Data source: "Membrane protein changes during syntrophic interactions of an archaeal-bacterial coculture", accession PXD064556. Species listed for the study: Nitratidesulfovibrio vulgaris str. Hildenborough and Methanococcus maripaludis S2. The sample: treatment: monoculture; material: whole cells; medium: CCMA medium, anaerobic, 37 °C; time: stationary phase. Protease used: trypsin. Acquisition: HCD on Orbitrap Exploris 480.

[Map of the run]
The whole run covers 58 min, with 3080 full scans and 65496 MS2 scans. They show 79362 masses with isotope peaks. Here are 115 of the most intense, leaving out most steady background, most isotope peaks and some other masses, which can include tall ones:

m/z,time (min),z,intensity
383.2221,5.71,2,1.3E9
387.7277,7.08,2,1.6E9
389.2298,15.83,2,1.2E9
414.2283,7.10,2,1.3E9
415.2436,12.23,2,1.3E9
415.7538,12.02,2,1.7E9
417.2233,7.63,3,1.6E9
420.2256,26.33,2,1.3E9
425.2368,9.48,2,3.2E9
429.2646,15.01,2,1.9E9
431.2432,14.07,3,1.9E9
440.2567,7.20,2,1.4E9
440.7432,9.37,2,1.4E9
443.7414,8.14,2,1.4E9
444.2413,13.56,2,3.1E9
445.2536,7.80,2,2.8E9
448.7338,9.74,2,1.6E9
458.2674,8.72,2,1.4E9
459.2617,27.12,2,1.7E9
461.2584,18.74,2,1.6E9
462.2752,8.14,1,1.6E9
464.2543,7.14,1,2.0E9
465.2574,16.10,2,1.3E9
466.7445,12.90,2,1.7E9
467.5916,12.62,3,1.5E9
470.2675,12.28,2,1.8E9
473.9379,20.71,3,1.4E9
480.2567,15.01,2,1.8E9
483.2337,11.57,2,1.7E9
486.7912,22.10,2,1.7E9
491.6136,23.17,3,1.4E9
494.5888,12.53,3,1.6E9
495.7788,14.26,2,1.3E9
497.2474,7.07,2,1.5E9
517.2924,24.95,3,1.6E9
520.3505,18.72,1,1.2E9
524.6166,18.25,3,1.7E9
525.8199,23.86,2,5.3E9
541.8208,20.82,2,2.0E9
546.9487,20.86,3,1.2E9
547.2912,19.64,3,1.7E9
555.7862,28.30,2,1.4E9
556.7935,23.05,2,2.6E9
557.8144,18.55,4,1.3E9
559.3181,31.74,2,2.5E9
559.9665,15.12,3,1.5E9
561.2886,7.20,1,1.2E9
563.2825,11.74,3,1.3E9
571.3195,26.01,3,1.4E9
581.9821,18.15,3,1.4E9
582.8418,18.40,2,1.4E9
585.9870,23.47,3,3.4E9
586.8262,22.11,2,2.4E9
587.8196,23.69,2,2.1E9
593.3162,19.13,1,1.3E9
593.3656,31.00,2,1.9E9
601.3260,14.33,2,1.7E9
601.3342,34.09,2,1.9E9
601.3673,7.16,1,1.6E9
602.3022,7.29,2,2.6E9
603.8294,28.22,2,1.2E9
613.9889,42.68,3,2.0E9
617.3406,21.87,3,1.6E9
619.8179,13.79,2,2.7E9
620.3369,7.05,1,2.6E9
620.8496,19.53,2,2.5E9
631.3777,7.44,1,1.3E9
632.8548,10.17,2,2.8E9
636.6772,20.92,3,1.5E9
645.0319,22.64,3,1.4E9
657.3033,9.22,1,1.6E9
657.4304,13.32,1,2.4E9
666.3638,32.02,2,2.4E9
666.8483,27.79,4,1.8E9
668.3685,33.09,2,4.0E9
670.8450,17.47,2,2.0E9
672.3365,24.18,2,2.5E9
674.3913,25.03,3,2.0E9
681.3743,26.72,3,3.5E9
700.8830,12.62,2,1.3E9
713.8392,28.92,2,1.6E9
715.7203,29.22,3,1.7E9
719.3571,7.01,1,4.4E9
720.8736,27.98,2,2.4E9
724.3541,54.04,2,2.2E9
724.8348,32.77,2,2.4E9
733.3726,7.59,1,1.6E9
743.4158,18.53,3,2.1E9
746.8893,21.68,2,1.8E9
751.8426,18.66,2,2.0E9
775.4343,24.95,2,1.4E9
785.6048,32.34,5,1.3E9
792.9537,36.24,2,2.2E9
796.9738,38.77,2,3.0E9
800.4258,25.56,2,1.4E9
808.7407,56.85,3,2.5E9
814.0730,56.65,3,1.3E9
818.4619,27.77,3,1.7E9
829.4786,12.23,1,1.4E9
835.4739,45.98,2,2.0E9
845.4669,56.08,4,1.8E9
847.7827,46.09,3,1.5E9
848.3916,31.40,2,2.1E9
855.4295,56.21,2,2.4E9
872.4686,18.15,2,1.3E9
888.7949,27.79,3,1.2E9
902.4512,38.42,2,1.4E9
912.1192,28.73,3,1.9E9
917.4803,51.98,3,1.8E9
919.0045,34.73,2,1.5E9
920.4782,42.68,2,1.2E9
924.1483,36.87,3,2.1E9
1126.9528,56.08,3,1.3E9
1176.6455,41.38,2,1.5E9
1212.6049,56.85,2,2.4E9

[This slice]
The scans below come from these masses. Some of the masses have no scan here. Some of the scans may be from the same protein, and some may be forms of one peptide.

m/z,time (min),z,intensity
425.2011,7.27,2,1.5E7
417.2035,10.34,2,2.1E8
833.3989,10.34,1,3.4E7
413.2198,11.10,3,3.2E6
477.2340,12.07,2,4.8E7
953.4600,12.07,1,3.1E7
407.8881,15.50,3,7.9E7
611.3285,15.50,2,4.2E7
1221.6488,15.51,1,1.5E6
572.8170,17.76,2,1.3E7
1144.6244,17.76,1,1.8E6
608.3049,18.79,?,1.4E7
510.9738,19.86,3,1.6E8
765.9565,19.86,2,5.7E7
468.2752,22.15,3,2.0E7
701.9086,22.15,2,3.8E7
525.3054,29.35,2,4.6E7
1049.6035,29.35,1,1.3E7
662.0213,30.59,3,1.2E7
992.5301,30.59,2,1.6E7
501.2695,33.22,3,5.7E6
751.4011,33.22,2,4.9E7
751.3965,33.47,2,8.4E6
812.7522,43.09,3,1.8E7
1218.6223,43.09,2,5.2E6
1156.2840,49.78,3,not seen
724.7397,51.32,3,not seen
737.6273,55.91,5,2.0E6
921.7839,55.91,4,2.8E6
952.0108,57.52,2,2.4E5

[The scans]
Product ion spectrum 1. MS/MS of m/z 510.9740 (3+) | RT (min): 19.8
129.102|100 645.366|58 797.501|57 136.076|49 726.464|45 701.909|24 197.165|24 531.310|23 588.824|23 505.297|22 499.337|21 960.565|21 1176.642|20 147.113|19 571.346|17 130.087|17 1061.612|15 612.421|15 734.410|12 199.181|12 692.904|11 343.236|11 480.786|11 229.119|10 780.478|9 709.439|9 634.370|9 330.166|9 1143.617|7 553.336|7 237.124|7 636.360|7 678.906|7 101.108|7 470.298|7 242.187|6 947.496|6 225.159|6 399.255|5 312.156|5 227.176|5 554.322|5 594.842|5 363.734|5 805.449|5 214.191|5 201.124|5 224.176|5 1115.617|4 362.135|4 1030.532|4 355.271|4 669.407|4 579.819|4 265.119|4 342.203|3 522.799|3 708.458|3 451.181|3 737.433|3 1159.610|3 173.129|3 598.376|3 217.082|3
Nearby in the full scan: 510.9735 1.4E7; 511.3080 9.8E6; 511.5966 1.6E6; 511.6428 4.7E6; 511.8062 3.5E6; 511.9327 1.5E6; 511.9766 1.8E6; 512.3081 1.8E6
Peptide call: KILDTYANIRPVK
Posterior probability: 99%
Could also be: none
Peak identities: 101.108 -> a1; 129.102 -> y1-H2O; 130.087 -> y1-NH3; 136.076 -> immonium Y; 147.113 -> y1; 199.181 -> internal IL-CO; 201.124 -> internal LD-CO; 214.191 -> a2; 217.082 -> internal DT; 224.176 -> b2-H2O; 225.159 -> b2-NH3; 227.176 -> internal IL; 229.119 -> internal LD; 237.124 -> internal TY-CO; 242.187 -> b2; 265.119 -> internal TY; 312.156 -> internal LDT-H2O; 330.166 -> internal LDT; 342.203 -> internal ILD; 343.236 -> y3; 355.271 -> b3; 363.734 -> y6++; 399.255 -> y7++; 451.181 -> internal DTYA; 470.298 -> b4; 480.786 -> y8++; 499.337 -> y4; 505.297 -> p-NH3+++; 522.799 -> y9-NH3++; 531.310 -> y9++; 553.336 -> b5-H2O; 554.322 -> b5-NH3; 571.346 -> b5; 579.819 -> y10-H2O++; 588.824 -> y10++; 594.842 -> b10++; 612.421 -> y5; 636.360 -> y11-H2O++; 645.366 -> y11++; 692.904 -> b12++; 701.909 -> y12++; 709.439 -> y6-NH3; 726.464 -> y6; 734.410 -> b6; 780.478 -> y7-NH3; 797.501 -> y7; 805.449 -> b7; 960.565 -> y8; 1061.612 -> y9; 1159.610 -> y10-NH3; 1176.642 -> y10

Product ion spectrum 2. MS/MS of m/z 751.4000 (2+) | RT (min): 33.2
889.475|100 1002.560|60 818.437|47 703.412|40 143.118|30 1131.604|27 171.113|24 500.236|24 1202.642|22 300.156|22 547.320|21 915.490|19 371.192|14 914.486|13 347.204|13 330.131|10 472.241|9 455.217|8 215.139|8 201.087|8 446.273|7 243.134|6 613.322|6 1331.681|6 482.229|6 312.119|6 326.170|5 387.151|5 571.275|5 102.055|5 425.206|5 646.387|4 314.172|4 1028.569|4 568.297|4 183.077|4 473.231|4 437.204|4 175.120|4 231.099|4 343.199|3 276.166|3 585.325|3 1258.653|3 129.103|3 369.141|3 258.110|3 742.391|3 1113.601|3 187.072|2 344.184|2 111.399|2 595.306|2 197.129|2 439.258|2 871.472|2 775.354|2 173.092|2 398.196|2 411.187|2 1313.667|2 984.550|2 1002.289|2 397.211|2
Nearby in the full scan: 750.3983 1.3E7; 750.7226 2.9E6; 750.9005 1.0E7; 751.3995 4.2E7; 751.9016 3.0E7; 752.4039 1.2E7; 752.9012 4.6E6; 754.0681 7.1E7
Peptide call: GIEAEIADGVTVATR
Posterior probability: 99%
Could also be: none
Peak identities: 102.055 -> immonium E; 143.118 -> a2; 171.113 -> b2; 173.092 -> internal AT; 175.120 -> y1; 183.077 -> internal EA-H2O; 187.072 -> internal AD; 201.087 -> internal EA; 215.139 -> internal IE-CO; 243.134 -> internal IE; 276.166 -> y2; 300.156 -> b3; 312.119 -> internal EAE-H2O; 314.172 -> internal IEA; 330.131 -> internal EAE; 343.199 -> a4; 347.204 -> y3; 371.192 -> b4; 446.273 -> y4; 472.241 -> a5; 482.229 -> b5-H2O; 500.236 -> b5; 547.320 -> y5; 585.325 -> a6; 595.306 -> b6-H2O; 613.322 -> b6; 646.387 -> y6; 703.412 -> y7; 742.391 -> p-H2O++; 818.437 -> y8; 871.472 -> y9-H2O; 889.475 -> y9; 984.550 -> y10-H2O; 1002.560 -> y10; 1113.601 -> y11-H2O; 1131.604 -> y11; 1202.642 -> y12; 1313.667 -> y13-H2O; 1331.681 -> y13

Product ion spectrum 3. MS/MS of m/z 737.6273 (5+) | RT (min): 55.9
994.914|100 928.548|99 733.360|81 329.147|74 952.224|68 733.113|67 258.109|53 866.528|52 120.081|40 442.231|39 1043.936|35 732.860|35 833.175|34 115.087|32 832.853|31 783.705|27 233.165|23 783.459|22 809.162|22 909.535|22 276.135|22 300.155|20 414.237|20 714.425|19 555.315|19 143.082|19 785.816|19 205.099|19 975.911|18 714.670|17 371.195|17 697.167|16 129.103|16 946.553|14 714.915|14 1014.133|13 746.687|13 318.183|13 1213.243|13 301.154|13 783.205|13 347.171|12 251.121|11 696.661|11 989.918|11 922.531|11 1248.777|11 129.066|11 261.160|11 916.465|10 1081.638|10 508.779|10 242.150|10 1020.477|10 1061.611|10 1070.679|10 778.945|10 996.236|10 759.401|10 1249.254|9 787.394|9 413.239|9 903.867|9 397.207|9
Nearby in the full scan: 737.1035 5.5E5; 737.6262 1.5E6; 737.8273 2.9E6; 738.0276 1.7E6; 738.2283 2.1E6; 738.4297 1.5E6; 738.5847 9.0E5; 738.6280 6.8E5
Peptide call: AADAILFGAAGETAADVIVKLRKILDTYANIRPVK
Posterior probability: 90%
Could also be: none
Peak identities: 115.087 -> a2; 120.081 -> immonium F; 129.066 -> internal GA; 129.103 -> y1-H2O; 143.082 -> b2; 205.099 -> internal FG; 233.165 -> internal LF-CO; 258.109 -> b3; 261.160 -> internal LF; 276.135 -> internal FGA; 300.155 -> internal DAI; 301.154 -> a4; 318.183 -> internal LFG; 329.147 -> b4; 347.171 -> internal FGAA; 371.195 -> internal ADAI; 413.239 -> internal DAIL; 414.237 -> a5; 442.231 -> b5; 555.315 -> b6; 759.401 -> b8; 809.162 -> y21+++; 832.853 -> y22+++; 866.528 -> y23+++; 909.535 -> y24+++; 928.548 -> y25+++; 952.224 -> y26+++; 975.911 -> y27+++; 994.914 -> y28+++; 1014.133 -> y17++; 1043.936 -> y29+++; 1061.611 -> y9; 1070.679 -> y18++; 1081.638 -> y30+++; 1213.243 -> y21++; 1248.777 -> y22++

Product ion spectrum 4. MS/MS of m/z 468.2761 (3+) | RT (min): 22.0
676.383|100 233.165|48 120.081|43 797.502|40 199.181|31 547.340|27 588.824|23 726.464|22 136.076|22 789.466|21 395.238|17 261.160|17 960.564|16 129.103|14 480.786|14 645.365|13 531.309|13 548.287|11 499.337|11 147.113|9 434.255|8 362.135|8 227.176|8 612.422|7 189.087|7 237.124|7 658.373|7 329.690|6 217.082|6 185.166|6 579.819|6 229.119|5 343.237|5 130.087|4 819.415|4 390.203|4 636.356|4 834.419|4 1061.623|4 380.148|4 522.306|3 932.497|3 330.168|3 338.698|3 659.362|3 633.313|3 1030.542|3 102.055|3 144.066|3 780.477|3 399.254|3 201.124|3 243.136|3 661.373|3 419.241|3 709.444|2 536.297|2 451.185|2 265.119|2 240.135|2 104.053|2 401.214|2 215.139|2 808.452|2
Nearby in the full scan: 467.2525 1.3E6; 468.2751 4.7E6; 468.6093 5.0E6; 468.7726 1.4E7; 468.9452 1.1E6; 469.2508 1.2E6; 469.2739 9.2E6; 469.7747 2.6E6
Relative to scan 1, the neutral mass is about 128.09 Da lighter. Shared peaks include scan 1's y7, y7++, y8, y8++, y9, y9++, y10++ and y11++. Shifted by that mass: scan 1's b3 to 227.176 (b2 here).
Peptide call: ILDTYANIRPVK
Posterior probability: 99%
Could also be: none
Peak identities: 129.103 -> y1-H2O; 130.087 -> y1-NH3; 136.076 -> immonium Y; 147.113 -> y1; 199.181 -> a2; 227.176 -> b2; 330.168 -> internal LDT; 343.237 -> y3; 362.135 -> internal DTY-H2O; 380.148 -> internal DTY; 399.254 -> y7++; 451.185 -> internal DTYA; 480.786 -> y8++; 499.337 -> y4; 522.306 -> y9-H2O++; 531.309 -> y9++; 579.819 -> y10-H2O++; 588.824 -> y10++; 612.422 -> y5; 636.356 -> y11-H2O++; 645.365 -> y11++; 709.444 -> y6-NH3; 726.464 -> y6; 780.477 -> y7-NH3; 797.502 -> y7; 960.564 -> y8; 1061.623 -> y9

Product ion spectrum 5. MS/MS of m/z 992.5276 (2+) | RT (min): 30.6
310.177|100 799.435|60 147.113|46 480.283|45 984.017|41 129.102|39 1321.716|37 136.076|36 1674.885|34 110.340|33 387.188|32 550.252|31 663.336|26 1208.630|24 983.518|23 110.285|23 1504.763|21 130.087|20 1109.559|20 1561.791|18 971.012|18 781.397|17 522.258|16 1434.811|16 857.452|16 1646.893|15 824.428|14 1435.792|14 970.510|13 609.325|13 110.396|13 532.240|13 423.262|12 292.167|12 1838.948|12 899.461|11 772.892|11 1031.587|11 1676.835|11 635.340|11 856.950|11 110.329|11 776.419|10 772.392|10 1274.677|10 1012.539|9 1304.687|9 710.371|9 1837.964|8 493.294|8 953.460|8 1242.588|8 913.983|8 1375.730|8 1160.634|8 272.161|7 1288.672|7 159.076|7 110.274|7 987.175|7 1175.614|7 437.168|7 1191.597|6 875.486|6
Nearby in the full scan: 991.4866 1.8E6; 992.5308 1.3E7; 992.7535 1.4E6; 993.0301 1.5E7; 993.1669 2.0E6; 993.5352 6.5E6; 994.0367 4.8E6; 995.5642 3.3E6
Peptide call: TGIDYIIVRENTEGLYK
Posterior probability: 99%
Could also be: none
Peak identities: 129.102 -> y1-H2O; 130.087 -> y1-NH3; 136.076 -> immonium Y; 147.113 -> y1; 159.076 -> b2; 272.161 -> b3; 292.167 -> y2-H2O; 310.177 -> y2; 387.188 -> b4; 423.262 -> y3; 480.283 -> y4; 522.258 -> a5; 532.240 -> b5-H2O; 550.252 -> b5; 609.325 -> y5; 635.340 -> a6; 663.336 -> b6; 710.371 -> y6; 772.392 -> b14-H2O++; 772.892 -> b14-NH3++; 776.419 -> b7; 781.397 -> b14++; 799.435 -> y13++; 856.950 -> y14++; 857.452 -> y14++ 13C; 875.486 -> b8; 953.460 -> y8; 983.518 -> p-H2O++; 984.017 -> p-NH3++; 1031.587 -> b9; 1109.559 -> y9; 1160.634 -> b10; 1191.597 -> y10-NH3; 1208.630 -> y10; 1274.677 -> b11; 1304.687 -> y11-NH3; 1321.716 -> y11; 1375.730 -> b12; 1434.811 -> y12; 1504.763 -> b13; 1561.791 -> b14; 1674.885 -> b15

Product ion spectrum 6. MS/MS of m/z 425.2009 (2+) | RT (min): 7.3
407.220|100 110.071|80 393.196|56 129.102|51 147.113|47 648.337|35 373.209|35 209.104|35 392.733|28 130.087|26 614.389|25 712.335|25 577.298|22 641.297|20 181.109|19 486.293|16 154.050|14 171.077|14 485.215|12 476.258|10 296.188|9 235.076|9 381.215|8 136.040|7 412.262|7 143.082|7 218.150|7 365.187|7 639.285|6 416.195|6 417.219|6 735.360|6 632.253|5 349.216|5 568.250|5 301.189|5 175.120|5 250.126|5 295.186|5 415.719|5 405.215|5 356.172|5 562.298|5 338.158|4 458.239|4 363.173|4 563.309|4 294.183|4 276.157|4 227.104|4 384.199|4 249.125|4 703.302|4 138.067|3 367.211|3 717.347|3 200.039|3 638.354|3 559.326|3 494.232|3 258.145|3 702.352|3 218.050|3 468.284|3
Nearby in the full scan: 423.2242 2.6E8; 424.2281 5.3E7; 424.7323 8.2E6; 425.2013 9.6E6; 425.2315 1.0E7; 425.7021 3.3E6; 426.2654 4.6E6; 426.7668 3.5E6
Peptide call: HAFEM(ox)AK
Posterior probability: 99%
Could also be: none
Peak identities: 110.071 -> immonium H; 129.102 -> y1-H2O; 130.087 -> y1-NH3; 147.113 -> y1; 181.109 -> a2; 209.104 -> b2; 218.150 -> y2; 301.189 -> y3-CH4SO; 338.158 -> b3-H2O; 356.172 -> b3; 365.187 -> y3; 416.195 -> p-H2O++; 485.215 -> b4; 494.232 -> y4; 568.250 -> b5-CH4SO; 577.298 -> y5-CH4SO; 632.253 -> b5; 639.285 -> b6-CH4SO; 641.297 -> y5; 648.337 -> y6-CH4SO; 712.335 -> y6

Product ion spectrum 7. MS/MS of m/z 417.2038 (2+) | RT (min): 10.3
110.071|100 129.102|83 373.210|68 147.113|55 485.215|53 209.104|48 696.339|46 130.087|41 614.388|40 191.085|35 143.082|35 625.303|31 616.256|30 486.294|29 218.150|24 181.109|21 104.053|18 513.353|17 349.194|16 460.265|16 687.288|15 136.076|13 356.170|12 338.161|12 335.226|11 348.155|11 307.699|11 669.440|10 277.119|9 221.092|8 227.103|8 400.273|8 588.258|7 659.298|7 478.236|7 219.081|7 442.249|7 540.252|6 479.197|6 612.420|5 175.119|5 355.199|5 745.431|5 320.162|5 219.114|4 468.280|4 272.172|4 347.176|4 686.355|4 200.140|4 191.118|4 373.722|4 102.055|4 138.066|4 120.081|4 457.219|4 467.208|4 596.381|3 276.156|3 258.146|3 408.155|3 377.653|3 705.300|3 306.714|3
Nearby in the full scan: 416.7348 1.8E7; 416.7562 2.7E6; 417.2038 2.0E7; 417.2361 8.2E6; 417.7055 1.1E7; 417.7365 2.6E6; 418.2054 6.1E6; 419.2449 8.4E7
Against scan 6, the neutral mass is about 15.99 Da lighter. The peaks in common include that scan's b2, b3, b4, y1 and y2. Moved by the same mass: that scan's b5 to 616.256, y3 to 349.194, y4 to 478.236, y5 to 625.303, y6 to 696.339.
Peptide call: HAFEMAK
Posterior probability: 99%
Could also be: none
Peak identities: 102.055 -> immonium E; 104.053 -> immonium M; 110.071 -> immonium H; 120.081 -> immonium F; 129.102 -> y1-H2O; 130.087 -> y1-NH3; 147.113 -> y1; 181.109 -> a2; 191.118 -> internal AF-CO; 200.140 -> y2-H2O; 209.104 -> b2; 218.150 -> y2; 219.114 -> internal AF; 277.119 -> internal FE; 338.161 -> b3-H2O; 348.155 -> internal AFE; 349.194 -> y3; 356.170 -> b3; 457.219 -> a4; 467.208 -> b4-H2O; 478.236 -> y4; 479.197 -> internal AFEM; 485.215 -> b4; 588.258 -> a5; 616.256 -> b5; 625.303 -> y5; 659.298 -> a6; 687.288 -> b6; 696.339 -> y6
Probably mixed in: SMKLPEK [z=2] - 219.081 -> b2; 276.156 -> y2; 347.176 -> b3; 373.210 -> y3; 486.294 -> y4; 614.388 -> y5; 686.355 -> b6; 745.431 -> y6

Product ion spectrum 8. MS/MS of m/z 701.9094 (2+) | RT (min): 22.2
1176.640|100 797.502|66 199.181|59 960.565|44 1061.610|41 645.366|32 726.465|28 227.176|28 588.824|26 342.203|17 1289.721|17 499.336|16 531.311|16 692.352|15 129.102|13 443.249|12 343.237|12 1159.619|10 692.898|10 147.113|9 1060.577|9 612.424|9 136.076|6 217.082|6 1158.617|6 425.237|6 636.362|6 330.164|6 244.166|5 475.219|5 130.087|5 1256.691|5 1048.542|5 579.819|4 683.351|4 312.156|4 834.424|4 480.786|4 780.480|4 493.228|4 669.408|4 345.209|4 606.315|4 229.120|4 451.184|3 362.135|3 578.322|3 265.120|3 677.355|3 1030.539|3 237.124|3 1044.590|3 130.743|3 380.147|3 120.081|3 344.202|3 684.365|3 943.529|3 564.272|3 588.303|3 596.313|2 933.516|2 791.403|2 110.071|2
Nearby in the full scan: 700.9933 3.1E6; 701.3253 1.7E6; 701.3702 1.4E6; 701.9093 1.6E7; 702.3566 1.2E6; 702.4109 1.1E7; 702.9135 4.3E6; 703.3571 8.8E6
Same neutral mass as scan 4, at another charge and at about the same time. The peaks in common include scan 4's y6, y7, y8, y8++, y9, y9++, y10++ and y11++.
Peptide call: ILDTYANIRPVK
Posterior probability: 99%
Could also be: none
Peak identities: 129.102 -> y1-H2O; 130.087 -> y1-NH3; 136.076 -> immonium Y; 147.113 -> y1; 199.181 -> a2; 217.082 -> internal DT; 227.176 -> b2; 229.120 -> internal LD; 237.124 -> internal TY-CO; 265.120 -> internal TY; 312.156 -> internal LDT-H2O; 330.164 -> internal LDT; 342.203 -> b3; 343.237 -> y3; 362.135 -> internal DTY-H2O; 380.147 -> internal DTY; 425.237 -> b4-H2O; 443.249 -> b4; 451.184 -> internal DTYA; 480.786 -> y8++; 493.228 -> internal LDTY; 499.336 -> y4; 531.311 -> y9++; 578.322 -> a5; 579.819 -> y10-H2O++; 588.303 -> b5-H2O; 588.824 -> y10++; 606.315 -> b5; 612.424 -> y5; 636.362 -> y11-H2O++; 645.366 -> y11++; 677.355 -> b6; 692.898 -> p-H2O++; 726.465 -> y6; 780.480 -> y7-NH3; 791.403 -> b7; 797.502 -> y7; 943.529 -> y8-NH3; 960.565 -> y8; 1044.590 -> y9-NH3; 1060.577 -> b9; 1061.610 -> y9; 1159.619 -> y10-NH3; 1176.640 -> y10; 1256.691 -> b11; 1289.721 -> y11

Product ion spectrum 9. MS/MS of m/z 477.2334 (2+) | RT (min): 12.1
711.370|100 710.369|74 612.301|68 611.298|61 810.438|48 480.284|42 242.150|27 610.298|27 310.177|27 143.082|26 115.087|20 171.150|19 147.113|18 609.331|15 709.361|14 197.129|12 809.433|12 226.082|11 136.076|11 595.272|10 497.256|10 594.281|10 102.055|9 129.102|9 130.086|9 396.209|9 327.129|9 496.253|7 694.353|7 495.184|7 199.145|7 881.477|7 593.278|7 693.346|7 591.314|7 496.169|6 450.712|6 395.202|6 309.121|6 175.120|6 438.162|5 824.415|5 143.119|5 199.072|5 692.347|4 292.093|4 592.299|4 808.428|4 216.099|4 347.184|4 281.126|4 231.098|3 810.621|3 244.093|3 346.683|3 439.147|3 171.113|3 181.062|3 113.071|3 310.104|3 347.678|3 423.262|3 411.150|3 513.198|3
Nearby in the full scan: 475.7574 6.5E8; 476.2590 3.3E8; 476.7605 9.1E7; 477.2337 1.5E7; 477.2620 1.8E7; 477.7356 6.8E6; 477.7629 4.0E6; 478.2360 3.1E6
Against scan 5, the neutral mass is about 1030.59 Da lighter. Shared peaks include that scan's y1, y2, y3, y4, y5 and y6. Shifted by that mass: scan 5's b11 to 244.093 (b2 here).
Peptide call: ENTEGLYK
Posterior probability: 99%
Could also be: none
Peak identities: 102.055 -> a1; 129.102 -> y1-H2O; 130.086 -> y1-NH3; 136.076 -> immonium Y; 147.113 -> y1; 216.099 -> a2; 226.082 -> b2-H2O; 244.093 -> b2; 310.177 -> y2; 327.129 -> b3-H2O; 346.683 -> y6-H2O++; 423.262 -> y3; 480.284 -> y4; 513.198 -> b5-H2O; 591.314 -> y5-H2O; 592.299 -> y5-NH3; 609.331 -> y5; 693.346 -> y6-NH3; 710.369 -> y6; 824.415 -> y7
Probably mixed in: AAVVNTGYR [z=2] - 143.082 -> b2; 175.120 -> y1; 242.150 -> b3; 395.202 -> y3; 496.253 -> y4; 610.298 -> y5; 709.361 -> y6; 808.428 -> y7

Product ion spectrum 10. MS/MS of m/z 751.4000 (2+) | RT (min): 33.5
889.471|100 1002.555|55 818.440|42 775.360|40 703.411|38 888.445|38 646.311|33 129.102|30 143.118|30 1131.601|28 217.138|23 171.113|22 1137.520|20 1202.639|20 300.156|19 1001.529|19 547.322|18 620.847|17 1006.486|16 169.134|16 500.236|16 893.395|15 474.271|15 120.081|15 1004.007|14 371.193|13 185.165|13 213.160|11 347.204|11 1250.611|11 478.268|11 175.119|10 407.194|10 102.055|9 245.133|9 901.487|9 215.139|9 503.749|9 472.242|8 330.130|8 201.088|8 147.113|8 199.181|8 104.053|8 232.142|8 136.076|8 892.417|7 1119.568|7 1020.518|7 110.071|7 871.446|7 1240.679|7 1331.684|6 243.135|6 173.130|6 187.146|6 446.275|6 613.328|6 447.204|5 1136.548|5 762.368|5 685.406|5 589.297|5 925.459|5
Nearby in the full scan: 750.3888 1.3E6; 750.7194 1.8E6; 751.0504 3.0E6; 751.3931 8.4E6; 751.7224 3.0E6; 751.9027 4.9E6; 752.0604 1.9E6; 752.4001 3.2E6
The same precursor as scan 2 and at about the same time. Recurring here: scan 2's y5, y7, y8, y9, y10, y11, y12 and y13.
Peptide call: GIEAEIADGVTVATR
Posterior probability: 99%
Could also be: none
Peak identities: 102.055 -> immonium E; 143.118 -> a2; 171.113 -> b2; 175.119 -> y1; 201.088 -> internal EA; 215.139 -> internal IE-CO; 243.135 -> internal IE; 300.156 -> b3; 330.130 -> internal EAE; 347.204 -> y3; 371.193 -> b4; 446.275 -> y4; 472.242 -> a5; 500.236 -> b5; 547.322 -> y5; 685.406 -> y7-H2O; 703.411 -> y7; 818.440 -> y8; 889.471 -> y9; 1002.555 -> y10; 1131.601 -> y11; 1202.639 -> y12; 1331.684 -> y13
Probably mixed in: IM(ox)PGIHPNGGM(ox)IIIEGDIEGR [z=3] - 232.142 -> y2; 474.271 -> y4; 589.297 -> y5; 775.360 -> y7; 888.445 -> y8; 1001.529 -> y9; 1137.520 -> b11; 1250.611 -> b12

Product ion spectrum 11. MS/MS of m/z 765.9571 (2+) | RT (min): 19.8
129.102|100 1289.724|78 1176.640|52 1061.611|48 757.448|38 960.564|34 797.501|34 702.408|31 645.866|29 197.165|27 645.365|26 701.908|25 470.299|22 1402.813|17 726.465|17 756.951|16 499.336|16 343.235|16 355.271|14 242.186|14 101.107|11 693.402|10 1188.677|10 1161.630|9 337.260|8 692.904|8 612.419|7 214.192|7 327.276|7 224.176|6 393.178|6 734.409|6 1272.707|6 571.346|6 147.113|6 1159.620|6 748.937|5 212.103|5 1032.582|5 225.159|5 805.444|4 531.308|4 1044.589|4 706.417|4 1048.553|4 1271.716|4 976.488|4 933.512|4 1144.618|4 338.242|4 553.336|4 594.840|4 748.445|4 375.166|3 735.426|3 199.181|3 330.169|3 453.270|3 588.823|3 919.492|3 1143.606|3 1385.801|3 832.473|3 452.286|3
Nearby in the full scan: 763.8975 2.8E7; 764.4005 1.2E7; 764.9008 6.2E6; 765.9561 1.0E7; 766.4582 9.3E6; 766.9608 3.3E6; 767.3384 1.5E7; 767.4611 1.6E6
Same neutral mass as scan 1, in a different charge state and at about the same time. The peaks in common include that scan's y7, y8, y9, y9++, y10, y10++, y11++ and y12++.
Peptide call: KILDTYANIRPVK
Posterior probability: 99%
Could also be: none
Peak identities: 101.107 -> a1; 129.102 -> y1-H2O; 147.113 -> y1; 214.192 -> a2; 224.176 -> b2-H2O; 225.159 -> b2-NH3; 242.186 -> b2; 327.276 -> a3; 330.169 -> internal LDT; 337.260 -> b3-H2O; 338.242 -> b3-NH3; 343.235 -> y3; 355.271 -> b3; 452.286 -> b4-H2O; 453.270 -> b4-NH3; 470.299 -> b4; 499.336 -> y4; 531.308 -> y9++; 553.336 -> b5-H2O; 571.346 -> b5; 588.823 -> y10++; 594.840 -> b10++; 612.419 -> y5; 645.365 -> y11++; 645.866 -> y11++ 13C; 692.904 -> b12++; 693.402 -> b12++ 13C; 701.908 -> y12++; 702.408 -> y12++ 13C; 706.417 -> a6; 726.465 -> y6; 734.409 -> b6; 756.951 -> p-H2O++; 757.448 -> p-NH3++; 797.501 -> y7; 805.444 -> b7; 919.492 -> b8; 960.564 -> y8; 1032.582 -> b9; 1044.589 -> y9-NH3; 1061.611 -> y9; 1159.620 -> y10-NH3; 1176.640 -> y10; 1188.677 -> b10; 1271.716 -> y11-H2O; 1272.707 -> y11-NH3; 1289.724 -> y11; 1402.813 -> y12

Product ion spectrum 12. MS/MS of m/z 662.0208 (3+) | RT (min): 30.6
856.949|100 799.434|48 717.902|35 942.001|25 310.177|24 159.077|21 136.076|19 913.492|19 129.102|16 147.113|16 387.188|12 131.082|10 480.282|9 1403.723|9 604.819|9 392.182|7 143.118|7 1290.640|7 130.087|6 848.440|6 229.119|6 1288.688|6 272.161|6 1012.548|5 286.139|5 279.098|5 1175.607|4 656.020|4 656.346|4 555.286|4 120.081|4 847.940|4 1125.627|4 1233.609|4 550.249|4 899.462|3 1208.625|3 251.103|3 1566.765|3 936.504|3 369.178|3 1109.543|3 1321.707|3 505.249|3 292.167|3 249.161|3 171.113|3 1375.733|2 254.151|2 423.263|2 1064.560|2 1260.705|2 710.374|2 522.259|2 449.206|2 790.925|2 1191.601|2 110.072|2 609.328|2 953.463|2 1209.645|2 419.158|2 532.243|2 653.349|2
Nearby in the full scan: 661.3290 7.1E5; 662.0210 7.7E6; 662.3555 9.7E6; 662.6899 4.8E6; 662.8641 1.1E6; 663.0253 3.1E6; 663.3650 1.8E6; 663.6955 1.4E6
The same neutral mass as scan 5, in a different charge state and at about the same time. Recurring here: scan 5's y4, y5, y6, y8, y10, y11, y13++ and y14++.
Peptide call: TGIDYIIVRENTEGLYK
Posterior probability: 99%
Could also be: none
Peak identities: 129.102 -> y1-H2O; 130.087 -> y1-NH3; 131.082 -> a2; 136.076 -> immonium Y; 143.118 -> internal GI-CO; 147.113 -> y1; 159.077 -> b2; 171.113 -> internal GI; 229.119 -> internal ID; 251.103 -> internal DY-CO; 254.151 -> b3-H2O; 272.161 -> b3; 279.098 -> internal DY; 286.139 -> internal GID; 292.167 -> y2-H2O; 310.177 -> y2; 369.178 -> b4-H2O; 387.188 -> b4; 392.182 -> internal IDY; 423.263 -> y3; 449.206 -> internal GIDY; 480.282 -> y4; 522.259 -> a5; 532.243 -> b5-H2O; 550.249 -> b5; 555.286 -> y9++; 604.819 -> y10++; 609.328 -> y5; 656.020 -> p-H2O+++; 656.346 -> p-NH3+++; 710.374 -> y6; 717.902 -> y12++; 790.925 -> y13-NH3++; 799.434 -> y13++; 847.940 -> y14-H2O++; 848.440 -> y14-NH3++; 856.949 -> y14++; 913.492 -> y15++; 942.001 -> y16++; 953.463 -> y8; 1191.601 -> y10-NH3; 1208.625 -> y10; 1321.707 -> y11; 1375.733 -> b12

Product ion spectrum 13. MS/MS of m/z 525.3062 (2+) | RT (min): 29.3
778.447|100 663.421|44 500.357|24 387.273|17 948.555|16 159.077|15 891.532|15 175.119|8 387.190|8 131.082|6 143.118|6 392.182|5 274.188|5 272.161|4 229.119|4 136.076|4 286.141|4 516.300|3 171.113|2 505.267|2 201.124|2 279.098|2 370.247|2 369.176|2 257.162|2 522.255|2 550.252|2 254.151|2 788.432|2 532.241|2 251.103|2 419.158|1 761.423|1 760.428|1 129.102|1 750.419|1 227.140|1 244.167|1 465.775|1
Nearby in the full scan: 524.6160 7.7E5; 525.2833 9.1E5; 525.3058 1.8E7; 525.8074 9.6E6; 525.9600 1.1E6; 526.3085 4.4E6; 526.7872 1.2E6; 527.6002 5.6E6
Against scan 12, this peptide measures about 934.44 Da lighter. Shared peaks include that scan's b2, b3, b4 and b5. Moved by the same mass: that scan's y10 to 274.188 (y2 here), y11 to 387.273 (y3 here).
Peptide call: TGIDYIIVR
Posterior probability: 99%
Could also be: none
Peak identities: 131.082 -> a2; 136.076 -> immonium Y; 143.118 -> internal GI-CO; 159.077 -> b2; 171.113 -> internal GI; 175.119 -> y1; 201.124 -> internal ID-CO; 229.119 -> internal ID; 244.167 -> a3; 251.103 -> internal DY-CO; 254.151 -> b3-H2O; 257.162 -> y2-NH3; 272.161 -> b3; 274.188 -> y2; 279.098 -> internal DY; 286.141 -> internal GID; 369.176 -> b4-H2O; 370.247 -> y3-NH3; 387.190 -> b4; 387.273 -> y3; 392.182 -> internal IDY; 465.775 -> y8-H2O++; 500.357 -> y4; 505.267 -> internal IDYI; 516.300 -> p-H2O++; 522.255 -> a5; 532.241 -> b5-H2O; 550.252 -> b5; 663.421 -> y5; 761.423 -> y6-NH3; 778.447 -> y6; 891.532 -> y7; 948.555 -> y8

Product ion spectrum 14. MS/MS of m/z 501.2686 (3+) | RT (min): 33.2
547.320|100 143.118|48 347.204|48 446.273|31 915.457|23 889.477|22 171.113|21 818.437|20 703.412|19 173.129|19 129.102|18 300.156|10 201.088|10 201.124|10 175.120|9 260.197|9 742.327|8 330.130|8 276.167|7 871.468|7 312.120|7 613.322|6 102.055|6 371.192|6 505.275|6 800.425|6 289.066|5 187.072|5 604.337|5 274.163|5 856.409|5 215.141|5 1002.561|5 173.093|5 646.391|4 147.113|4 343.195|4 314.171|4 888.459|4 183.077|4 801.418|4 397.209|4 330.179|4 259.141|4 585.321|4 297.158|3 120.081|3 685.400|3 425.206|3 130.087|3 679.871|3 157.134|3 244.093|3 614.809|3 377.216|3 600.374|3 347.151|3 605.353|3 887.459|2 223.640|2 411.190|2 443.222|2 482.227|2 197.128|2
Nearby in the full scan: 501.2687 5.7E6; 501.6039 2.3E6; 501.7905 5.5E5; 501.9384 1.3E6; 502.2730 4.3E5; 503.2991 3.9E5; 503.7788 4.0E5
Same neutral mass as scan 2, at another charge and at about the same time. Recurring here: that scan's y3, y4, y5, y6, y7, y8, y9 and y10.
Peptide call: GIEAEIADGVTVATR
Posterior probability: 99%
Could also be: none
Peak identities: 102.055 -> immonium E; 143.118 -> a2; 171.113 -> b2; 173.093 -> internal AT; 173.129 -> internal VT-CO; 175.120 -> y1; 183.077 -> internal EA-H2O; 187.072 -> internal AD; 201.088 -> internal EA; 201.124 -> internal VT; 223.640 -> y4++; 244.093 -> internal ADG; 259.141 -> y2-NH3; 274.163 -> y5++; 276.167 -> y2; 300.156 -> b3; 312.120 -> internal EAE-H2O; 314.171 -> internal IEA; 330.130 -> internal EAE; 330.179 -> y3-NH3; 343.195 -> a4; 347.204 -> y3; 371.192 -> b4; 446.273 -> y4; 482.227 -> b5-H2O; 547.320 -> y5; 613.322 -> b6; 646.391 -> y6; 685.400 -> y7-H2O; 703.412 -> y7; 800.425 -> y8-H2O; 801.418 -> y8-NH3; 818.437 -> y8; 856.409 -> b9; 871.468 -> y9-H2O; 889.477 -> y9; 1002.561 -> y10

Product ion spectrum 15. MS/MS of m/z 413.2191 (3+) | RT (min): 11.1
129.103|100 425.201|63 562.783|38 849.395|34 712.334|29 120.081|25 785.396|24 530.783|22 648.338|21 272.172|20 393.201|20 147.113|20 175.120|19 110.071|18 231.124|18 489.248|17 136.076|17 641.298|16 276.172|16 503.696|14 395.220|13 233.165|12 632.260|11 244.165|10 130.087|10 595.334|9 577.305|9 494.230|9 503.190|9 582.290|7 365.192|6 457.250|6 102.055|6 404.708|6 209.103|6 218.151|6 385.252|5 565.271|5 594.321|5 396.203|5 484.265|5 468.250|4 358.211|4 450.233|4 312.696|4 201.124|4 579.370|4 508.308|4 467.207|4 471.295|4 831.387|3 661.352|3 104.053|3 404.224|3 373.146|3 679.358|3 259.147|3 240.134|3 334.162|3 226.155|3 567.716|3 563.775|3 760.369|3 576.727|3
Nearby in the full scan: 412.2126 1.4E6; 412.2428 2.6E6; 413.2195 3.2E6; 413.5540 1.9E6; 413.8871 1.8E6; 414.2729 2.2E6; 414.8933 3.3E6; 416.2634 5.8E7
Compared with scan 6, this peptide measures about 388.25 Da heavier. Shared peaks include that scan's y1, y2, y4, y5 and y6.
Peptide call: IFKHAFEM(ox)AK
Posterior probability: 99%
Could also be: none
Peak identities: 102.055 -> immonium E; 104.053 -> immonium M; 110.071 -> immonium H; 120.081 -> immonium F; 129.103 -> y1-H2O; 130.087 -> y1-NH3; 147.113 -> y1; 201.124 -> y2-NH3; 209.103 -> internal HA; 218.151 -> y2; 233.165 -> a2; 276.172 -> internal FK; 393.201 -> y7-CH4SO++; 425.201 -> y7++; 457.250 -> y8-CH4SO++; 484.265 -> internal FKHA; 489.248 -> y8++; 494.230 -> y4; 508.308 -> b4-H2O; 530.783 -> y9-CH4SO++; 562.783 -> y9++; 641.298 -> y5; 648.338 -> y6-CH4SO; 712.334 -> y6; 785.396 -> y7-CH4SO; 831.387 -> y7-H2O; 849.395 -> y7

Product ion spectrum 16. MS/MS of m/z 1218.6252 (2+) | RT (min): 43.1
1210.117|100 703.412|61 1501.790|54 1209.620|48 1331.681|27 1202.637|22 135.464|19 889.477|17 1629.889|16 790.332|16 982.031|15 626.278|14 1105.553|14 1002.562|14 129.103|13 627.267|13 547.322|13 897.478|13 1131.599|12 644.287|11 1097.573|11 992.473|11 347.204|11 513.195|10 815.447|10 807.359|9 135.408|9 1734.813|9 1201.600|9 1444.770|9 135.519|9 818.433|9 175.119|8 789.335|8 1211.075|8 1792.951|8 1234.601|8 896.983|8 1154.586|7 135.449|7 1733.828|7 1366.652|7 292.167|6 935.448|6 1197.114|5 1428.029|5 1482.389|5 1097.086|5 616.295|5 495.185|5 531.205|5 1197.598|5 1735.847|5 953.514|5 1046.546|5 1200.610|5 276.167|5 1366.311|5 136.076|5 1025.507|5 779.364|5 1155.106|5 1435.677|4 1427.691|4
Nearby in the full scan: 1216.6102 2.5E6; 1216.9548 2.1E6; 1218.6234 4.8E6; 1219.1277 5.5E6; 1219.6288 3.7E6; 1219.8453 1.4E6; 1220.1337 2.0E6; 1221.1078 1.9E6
Against scan 2, the neutral mass is about 934.45 Da heavier. Recurring here: that scan's y5, y7, y8, y9, y10, y11, y12 and y13. Shifted by that mass: scan 2's b2 to 1105.553 (b10 here), b3 to 1234.601 (b11 here).
Peptide call: ENTEGLYKGIEAEIADGVTVATR
Posterior probability: 99%
Could also be: none
Peak identities: 136.076 -> immonium Y; 175.119 -> y1; 276.167 -> y2; 292.167 -> internal YK; 347.204 -> y3; 513.195 -> b5-H2O; 531.205 -> b5; 547.322 -> y5; 616.295 -> a6; 626.278 -> b6-H2O; 627.267 -> b6-NH3; 644.287 -> b6; 703.412 -> y7; 779.364 -> a7; 789.335 -> b7-H2O; 790.332 -> b7-NH3; 807.359 -> b7; 815.447 -> y16++; 818.433 -> y8; 889.477 -> y9; 896.983 -> y17++; 897.478 -> y17++ 13C; 935.448 -> b8; 953.514 -> y18++; 982.031 -> y19++; 992.473 -> b9; 1002.562 -> y10; 1046.546 -> y20++; 1097.086 -> y21++; 1105.553 -> b10; 1131.599 -> y11; 1202.637 -> y12; 1209.620 -> p-H2O++; 1210.117 -> p-NH3++; 1234.601 -> b11; 1331.681 -> y13; 1444.770 -> y14; 1501.790 -> y15; 1629.889 -> y16; 1733.828 -> b16; 1792.951 -> y17

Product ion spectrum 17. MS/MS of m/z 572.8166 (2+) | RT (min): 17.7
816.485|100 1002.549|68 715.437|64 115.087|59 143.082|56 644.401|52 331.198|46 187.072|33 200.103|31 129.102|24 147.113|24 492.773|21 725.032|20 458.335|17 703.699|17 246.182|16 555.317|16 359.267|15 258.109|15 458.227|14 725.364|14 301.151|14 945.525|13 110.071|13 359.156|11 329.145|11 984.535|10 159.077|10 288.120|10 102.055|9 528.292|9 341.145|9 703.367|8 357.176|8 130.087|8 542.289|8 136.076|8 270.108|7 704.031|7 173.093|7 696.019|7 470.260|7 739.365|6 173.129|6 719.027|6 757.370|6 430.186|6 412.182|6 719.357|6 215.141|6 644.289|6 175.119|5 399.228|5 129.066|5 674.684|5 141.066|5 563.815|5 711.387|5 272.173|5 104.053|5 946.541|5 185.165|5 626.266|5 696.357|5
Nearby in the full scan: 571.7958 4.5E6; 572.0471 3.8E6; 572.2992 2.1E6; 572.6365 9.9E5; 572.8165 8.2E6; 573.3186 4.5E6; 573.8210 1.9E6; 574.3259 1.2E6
Peptide call: AAGETAADVIVK
Posterior probability: 99%
Could also be: none
Peak identities: 102.055 -> immonium E; 115.087 -> a2; 129.066 -> internal AG; 129.102 -> y1-H2O; 130.087 -> y1-NH3; 143.082 -> b2; 147.113 -> y1; 159.077 -> internal GE-CO; 173.093 -> internal TA; 187.072 -> internal GE; 200.103 -> b3; 246.182 -> y2; 258.109 -> internal AGE; 270.108 -> internal GET-H2O; 288.120 -> internal GET; 301.151 -> a4; 329.145 -> b4; 357.176 -> internal AADV; 359.156 -> internal AGET; 359.267 -> y3; 399.228 -> internal ADVI; 412.182 -> b5-H2O; 458.335 -> y4; 492.773 -> y10-H2O++; 528.292 -> y11-H2O++; 563.815 -> p-H2O++; 644.401 -> y6; 715.437 -> y7; 816.485 -> y8; 945.525 -> y9; 984.535 -> y10-H2O; 1002.549 -> y10

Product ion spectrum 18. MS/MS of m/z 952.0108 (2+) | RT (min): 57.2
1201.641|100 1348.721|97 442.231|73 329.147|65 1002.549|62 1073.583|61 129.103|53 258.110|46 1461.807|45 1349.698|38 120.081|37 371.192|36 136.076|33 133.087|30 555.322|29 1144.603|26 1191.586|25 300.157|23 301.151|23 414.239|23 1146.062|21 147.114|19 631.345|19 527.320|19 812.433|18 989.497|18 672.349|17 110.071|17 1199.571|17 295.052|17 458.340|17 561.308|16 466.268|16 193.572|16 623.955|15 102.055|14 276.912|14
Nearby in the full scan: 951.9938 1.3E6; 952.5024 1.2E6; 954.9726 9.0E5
Relative to scan 17, the neutral mass is about 758.39 Da heavier. Recurring here: that scan's y1, y4 and y10.
Peptide call: AADAILFGAAGETAADVIVK
Posterior probability: 99%
Could also be: none
Peak identities: 102.055 -> immonium E; 120.081 -> immonium F; 129.103 -> y1-H2O; 147.114 -> y1; 258.110 -> b3; 300.157 -> internal DAI; 301.151 -> a4; 329.147 -> b4; 371.192 -> internal ADAI; 414.239 -> a5; 442.231 -> b5; 458.340 -> y4; 527.320 -> a6; 555.322 -> b6; 812.433 -> b9-H2O; 1002.549 -> y10; 1073.583 -> y11; 1144.603 -> y12; 1201.641 -> y13; 1348.721 -> y14; 1461.807 -> y15

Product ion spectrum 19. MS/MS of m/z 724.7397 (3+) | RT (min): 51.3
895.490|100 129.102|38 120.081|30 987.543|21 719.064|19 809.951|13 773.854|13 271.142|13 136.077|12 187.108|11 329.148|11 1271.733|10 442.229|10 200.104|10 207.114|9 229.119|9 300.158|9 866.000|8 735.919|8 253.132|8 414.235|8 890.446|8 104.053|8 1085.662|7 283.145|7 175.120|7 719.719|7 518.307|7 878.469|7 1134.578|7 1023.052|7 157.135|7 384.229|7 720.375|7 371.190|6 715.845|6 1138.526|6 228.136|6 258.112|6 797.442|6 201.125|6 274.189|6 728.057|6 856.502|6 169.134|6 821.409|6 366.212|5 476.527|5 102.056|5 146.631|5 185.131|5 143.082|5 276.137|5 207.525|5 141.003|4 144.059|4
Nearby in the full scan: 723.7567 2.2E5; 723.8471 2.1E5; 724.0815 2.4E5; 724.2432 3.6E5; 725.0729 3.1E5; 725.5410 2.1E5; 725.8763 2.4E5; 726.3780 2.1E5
Relative to scan 18, the neutral mass is about 269.19 Da heavier. The peaks in common include scan 18's b3, b4 and b5. Moved by the same mass: scan 18's y10 to 1271.733 (y12 here).
Peptide call: AADAILFGAAGETAADVIVKLR
Posterior probability: 90%
Could also be: none
Peak identities: 102.056 -> immonium E; 120.081 -> immonium F; 143.082 -> b2; 175.120 -> y1; 200.104 -> internal GAA; 258.112 -> b3; 276.137 -> internal FGA; 300.158 -> internal DAI; 329.148 -> b4; 414.235 -> a5; 442.229 -> b5; 719.064 -> p-NH3+++; 735.919 -> y15++; 866.000 -> y17++; 1085.662 -> y10; 1271.733 -> y12

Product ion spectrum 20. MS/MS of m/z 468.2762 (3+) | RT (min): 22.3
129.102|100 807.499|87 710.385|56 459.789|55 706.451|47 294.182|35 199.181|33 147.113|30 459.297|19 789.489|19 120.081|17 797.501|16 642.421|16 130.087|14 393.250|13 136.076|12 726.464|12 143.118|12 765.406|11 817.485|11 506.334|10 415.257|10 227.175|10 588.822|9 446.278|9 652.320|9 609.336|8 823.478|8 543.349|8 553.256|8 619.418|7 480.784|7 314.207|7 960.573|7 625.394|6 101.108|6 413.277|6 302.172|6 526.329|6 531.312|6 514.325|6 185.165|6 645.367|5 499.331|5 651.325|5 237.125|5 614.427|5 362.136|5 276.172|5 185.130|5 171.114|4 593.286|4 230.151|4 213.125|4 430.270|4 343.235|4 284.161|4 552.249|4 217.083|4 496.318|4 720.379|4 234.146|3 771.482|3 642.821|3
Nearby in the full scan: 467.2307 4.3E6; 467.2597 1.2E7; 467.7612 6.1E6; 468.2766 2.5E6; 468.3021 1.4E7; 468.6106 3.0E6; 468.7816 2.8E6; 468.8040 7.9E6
The same precursor as scan 4 and at about the same time. Shared peaks include scan 4's y4, y6, y7, y8, y8++, y9++, y10++ and y11++.
Peptide call: ILDTYANIRPVK
Posterior probability: 99%
Could also be: none
Peak identities: 101.108 -> immonium K; 129.102 -> y1-H2O; 130.087 -> y1-NH3; 136.076 -> immonium Y; 147.113 -> y1; 199.181 -> a2; 227.175 -> b2; 314.207 -> a3; 343.235 -> y3; 480.784 -> y8++; 499.331 -> y4; 531.312 -> y9++; 588.822 -> y10++; 645.367 -> y11++; 726.464 -> y6; 797.501 -> y7; 960.573 -> y8
Probably mixed in: KTSLLVFK [z=2] - 230.151 -> b2; 294.182 -> y2; 393.250 -> y3; 430.270 -> b4; 506.334 -> y4; 543.349 -> b5; 619.418 -> y5; 642.421 -> b6; 706.451 -> y6; 789.489 -> b7; 807.499 -> y7

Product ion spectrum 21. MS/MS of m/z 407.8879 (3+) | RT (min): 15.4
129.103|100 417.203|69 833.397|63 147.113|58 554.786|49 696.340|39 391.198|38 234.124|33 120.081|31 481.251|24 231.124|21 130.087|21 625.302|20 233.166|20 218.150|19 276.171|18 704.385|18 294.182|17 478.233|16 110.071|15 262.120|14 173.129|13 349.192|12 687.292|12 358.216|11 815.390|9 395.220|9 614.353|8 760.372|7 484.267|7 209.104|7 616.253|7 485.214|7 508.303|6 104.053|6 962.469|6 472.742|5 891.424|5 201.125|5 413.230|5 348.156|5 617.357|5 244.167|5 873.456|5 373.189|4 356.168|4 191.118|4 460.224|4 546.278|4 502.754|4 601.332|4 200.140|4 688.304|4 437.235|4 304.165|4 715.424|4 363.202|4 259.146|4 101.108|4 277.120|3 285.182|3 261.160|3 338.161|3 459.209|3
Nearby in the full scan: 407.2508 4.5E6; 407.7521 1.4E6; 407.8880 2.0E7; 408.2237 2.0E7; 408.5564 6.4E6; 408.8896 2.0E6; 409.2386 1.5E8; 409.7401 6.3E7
Compared with scan 15, the neutral mass is about 15.99 Da lighter. Recurring here: scan 15's y1 and y2. Shifted by that mass, divided by the ion's charge: that scan's y4 to 478.233, y5 to 625.302, y6 to 696.340, y7 to 833.397, y7++ to 417.203.
Peptide call: IFKHAFEMAK
Posterior probability: 99%
Could also be: none
Peak identities: 101.108 -> immonium K; 104.053 -> immonium M; 110.071 -> immonium H; 120.081 -> immonium F; 129.103 -> y1-H2O; 130.087 -> y1-NH3; 147.113 -> y1; 200.140 -> y2-H2O; 201.125 -> y2-NH3; 209.104 -> internal HA; 218.150 -> y2; 233.166 -> a2; 261.160 -> b2; 276.171 -> internal FK; 277.120 -> internal FE; 348.156 -> internal AFE; 349.192 -> y3; 413.230 -> internal FKH; 417.203 -> y7++; 437.235 -> b7++; 460.224 -> y4-H2O; 472.742 -> y8-NH3++; 478.233 -> y4; 481.251 -> y8++; 484.267 -> internal FKHA; 485.214 -> internal HAFE; 502.754 -> b8++; 508.303 -> b4-H2O; 554.786 -> y9++; 625.302 -> y5; 696.340 -> y6; 815.390 -> y7-H2O; 833.397 -> y7; 873.456 -> b7

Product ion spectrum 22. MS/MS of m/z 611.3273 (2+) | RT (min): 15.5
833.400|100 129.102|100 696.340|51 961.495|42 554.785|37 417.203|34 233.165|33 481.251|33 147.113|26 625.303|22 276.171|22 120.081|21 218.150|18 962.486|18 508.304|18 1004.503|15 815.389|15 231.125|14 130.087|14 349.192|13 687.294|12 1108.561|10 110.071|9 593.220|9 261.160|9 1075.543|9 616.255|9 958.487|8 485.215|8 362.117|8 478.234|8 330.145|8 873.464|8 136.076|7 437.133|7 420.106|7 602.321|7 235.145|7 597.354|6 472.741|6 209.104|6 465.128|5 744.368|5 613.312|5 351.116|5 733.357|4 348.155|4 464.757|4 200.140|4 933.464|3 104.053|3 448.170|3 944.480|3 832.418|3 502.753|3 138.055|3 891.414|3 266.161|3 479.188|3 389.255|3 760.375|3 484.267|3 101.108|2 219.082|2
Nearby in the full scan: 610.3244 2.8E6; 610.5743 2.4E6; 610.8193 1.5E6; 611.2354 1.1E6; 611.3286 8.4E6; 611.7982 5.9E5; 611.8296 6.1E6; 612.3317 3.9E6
Same neutral mass as scan 21, at another charge and at about the same time. Recurring here: that scan's y3, y4, y5, y6, y7, y7++, y8++ and y9++.
Peptide call: IFKHAFEMAK
Posterior probability: 99%
Could also be: none
Peak identities: 101.108 -> immonium K; 104.053 -> immonium M; 110.071 -> immonium H; 120.081 -> immonium F; 129.102 -> y1-H2O; 130.087 -> y1-NH3; 147.113 -> y1; 200.140 -> y2-H2O; 209.104 -> internal HA; 218.150 -> y2; 233.165 -> a2; 261.160 -> b2; 266.161 -> internal KH; 276.171 -> internal FK; 330.145 -> internal AFE-H2O; 348.155 -> internal AFE; 349.192 -> y3; 389.255 -> b3; 417.203 -> y7++; 472.741 -> y8-NH3++; 478.234 -> y4; 481.251 -> y8++; 484.267 -> internal FKHA; 485.215 -> internal HAFE; 502.753 -> b8++; 508.304 -> b4-H2O; 554.785 -> y9++; 597.354 -> b5; 602.321 -> p-H2O++; 625.303 -> y5; 696.340 -> y6; 815.389 -> y7-H2O; 833.400 -> y7; 873.464 -> b7; 961.495 -> y8; 1004.503 -> b8; 1075.543 -> b9; 1108.561 -> y9

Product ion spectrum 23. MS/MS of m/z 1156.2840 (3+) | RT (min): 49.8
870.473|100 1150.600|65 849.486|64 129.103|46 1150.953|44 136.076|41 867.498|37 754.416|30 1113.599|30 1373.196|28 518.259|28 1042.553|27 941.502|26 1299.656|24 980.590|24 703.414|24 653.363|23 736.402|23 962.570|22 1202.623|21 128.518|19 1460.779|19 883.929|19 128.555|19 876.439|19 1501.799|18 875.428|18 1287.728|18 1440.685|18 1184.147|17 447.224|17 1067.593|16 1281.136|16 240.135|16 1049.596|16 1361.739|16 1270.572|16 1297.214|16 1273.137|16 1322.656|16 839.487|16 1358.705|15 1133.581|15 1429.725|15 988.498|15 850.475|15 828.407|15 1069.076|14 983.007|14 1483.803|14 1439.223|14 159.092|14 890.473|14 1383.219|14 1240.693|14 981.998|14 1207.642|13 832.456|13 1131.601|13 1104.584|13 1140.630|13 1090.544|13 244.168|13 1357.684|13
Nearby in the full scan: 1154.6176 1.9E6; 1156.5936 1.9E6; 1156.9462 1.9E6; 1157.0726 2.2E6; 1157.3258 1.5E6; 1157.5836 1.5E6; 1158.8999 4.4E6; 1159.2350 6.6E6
Compared with scan 16, this peptide measures about 1030.59 Da heavier. Shared peaks include scan 16's y7, y11, y12 and y15.
Peptide call: TGIDYIIVRENTEGLYKGIEAEIADGVTVATR
Posterior probability: 60%
Could also be: none
Peak identities: 136.076 -> immonium Y; 244.168 -> a3; 703.414 -> y7; 1113.599 -> y11-H2O; 1131.601 -> y11; 1150.600 -> p-NH3+++; 1202.623 -> y12; 1281.136 -> b23-NH3++; 1358.705 -> b12-NH3; 1460.779 -> b27++; 1483.803 -> y15-H2O; 1501.799 -> y15

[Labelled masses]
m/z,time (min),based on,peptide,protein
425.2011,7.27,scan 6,HAFEM(ox)AK,leuB
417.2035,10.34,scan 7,HAFEMAK,leuB
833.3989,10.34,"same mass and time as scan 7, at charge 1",HAFEMAK,leuB
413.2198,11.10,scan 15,IFKHAFEM(ox)AK,leuB
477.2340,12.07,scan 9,ENTEGLYK,leuB
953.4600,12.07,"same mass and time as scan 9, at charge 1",ENTEGLYK,leuB
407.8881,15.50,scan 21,IFKHAFEMAK,leuB
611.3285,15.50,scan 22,IFKHAFEMAK,leuB
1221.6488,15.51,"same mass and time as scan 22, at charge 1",IFKHAFEMAK,leuB
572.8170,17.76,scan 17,AAGETAADVIVK,leuB
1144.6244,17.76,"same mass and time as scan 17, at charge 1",AAGETAADVIVK,leuB
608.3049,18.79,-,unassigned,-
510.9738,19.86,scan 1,KILDTYANIRPVK,leuB
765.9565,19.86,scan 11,KILDTYANIRPVK,leuB
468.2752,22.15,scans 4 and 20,ILDTYANIRPVK,leuB
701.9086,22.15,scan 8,ILDTYANIRPVK,leuB
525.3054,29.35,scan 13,TGIDYIIVR,leuB
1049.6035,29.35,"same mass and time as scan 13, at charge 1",TGIDYIIVR,leuB
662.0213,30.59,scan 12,TGIDYIIVRENTEGLYK,leuB
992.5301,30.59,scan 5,TGIDYIIVRENTEGLYK,leuB
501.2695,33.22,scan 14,GIEAEIADGVTVATR,leuB
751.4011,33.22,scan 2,GIEAEIADGVTVATR,leuB
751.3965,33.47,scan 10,GIEAEIADGVTVATR,leuB
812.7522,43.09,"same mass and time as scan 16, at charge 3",ENTEGLYKGIEAEIADGVTVATR,leuB
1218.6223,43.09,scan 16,ENTEGLYKGIEAEIADGVTVATR,leuB
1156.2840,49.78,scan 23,TGIDYIIVRENTEGLYKGIEAEIADGVTVATR (uncertain),"leuB, if the peptide is right"
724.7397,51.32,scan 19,AADAILFGAAGETAADVIVKLR,leuB
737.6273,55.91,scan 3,AADAILFGAAGETAADVIVKLRKILDTYANIRPVK,leuB
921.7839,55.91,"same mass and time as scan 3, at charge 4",AADAILFGAAGETAADVIVKLRKILDTYANIRPVK,leuB
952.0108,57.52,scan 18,AADAILFGAAGETAADVIVK,leuB

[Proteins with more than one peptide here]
- Scans 1, 2, 3, 4, 5, 6, 7, 8, 9, 10, 11, 12, 13, 14, 15, 16, 17, 18, 19, 20, 21 and 22: 13 peptides of 3-isopropylmalate dehydrogenase (leuB, Q6LZT4). These scans cover residues 60-94, 104-135 and 145-154 of its 330 residues. Scan 23 may belong here too.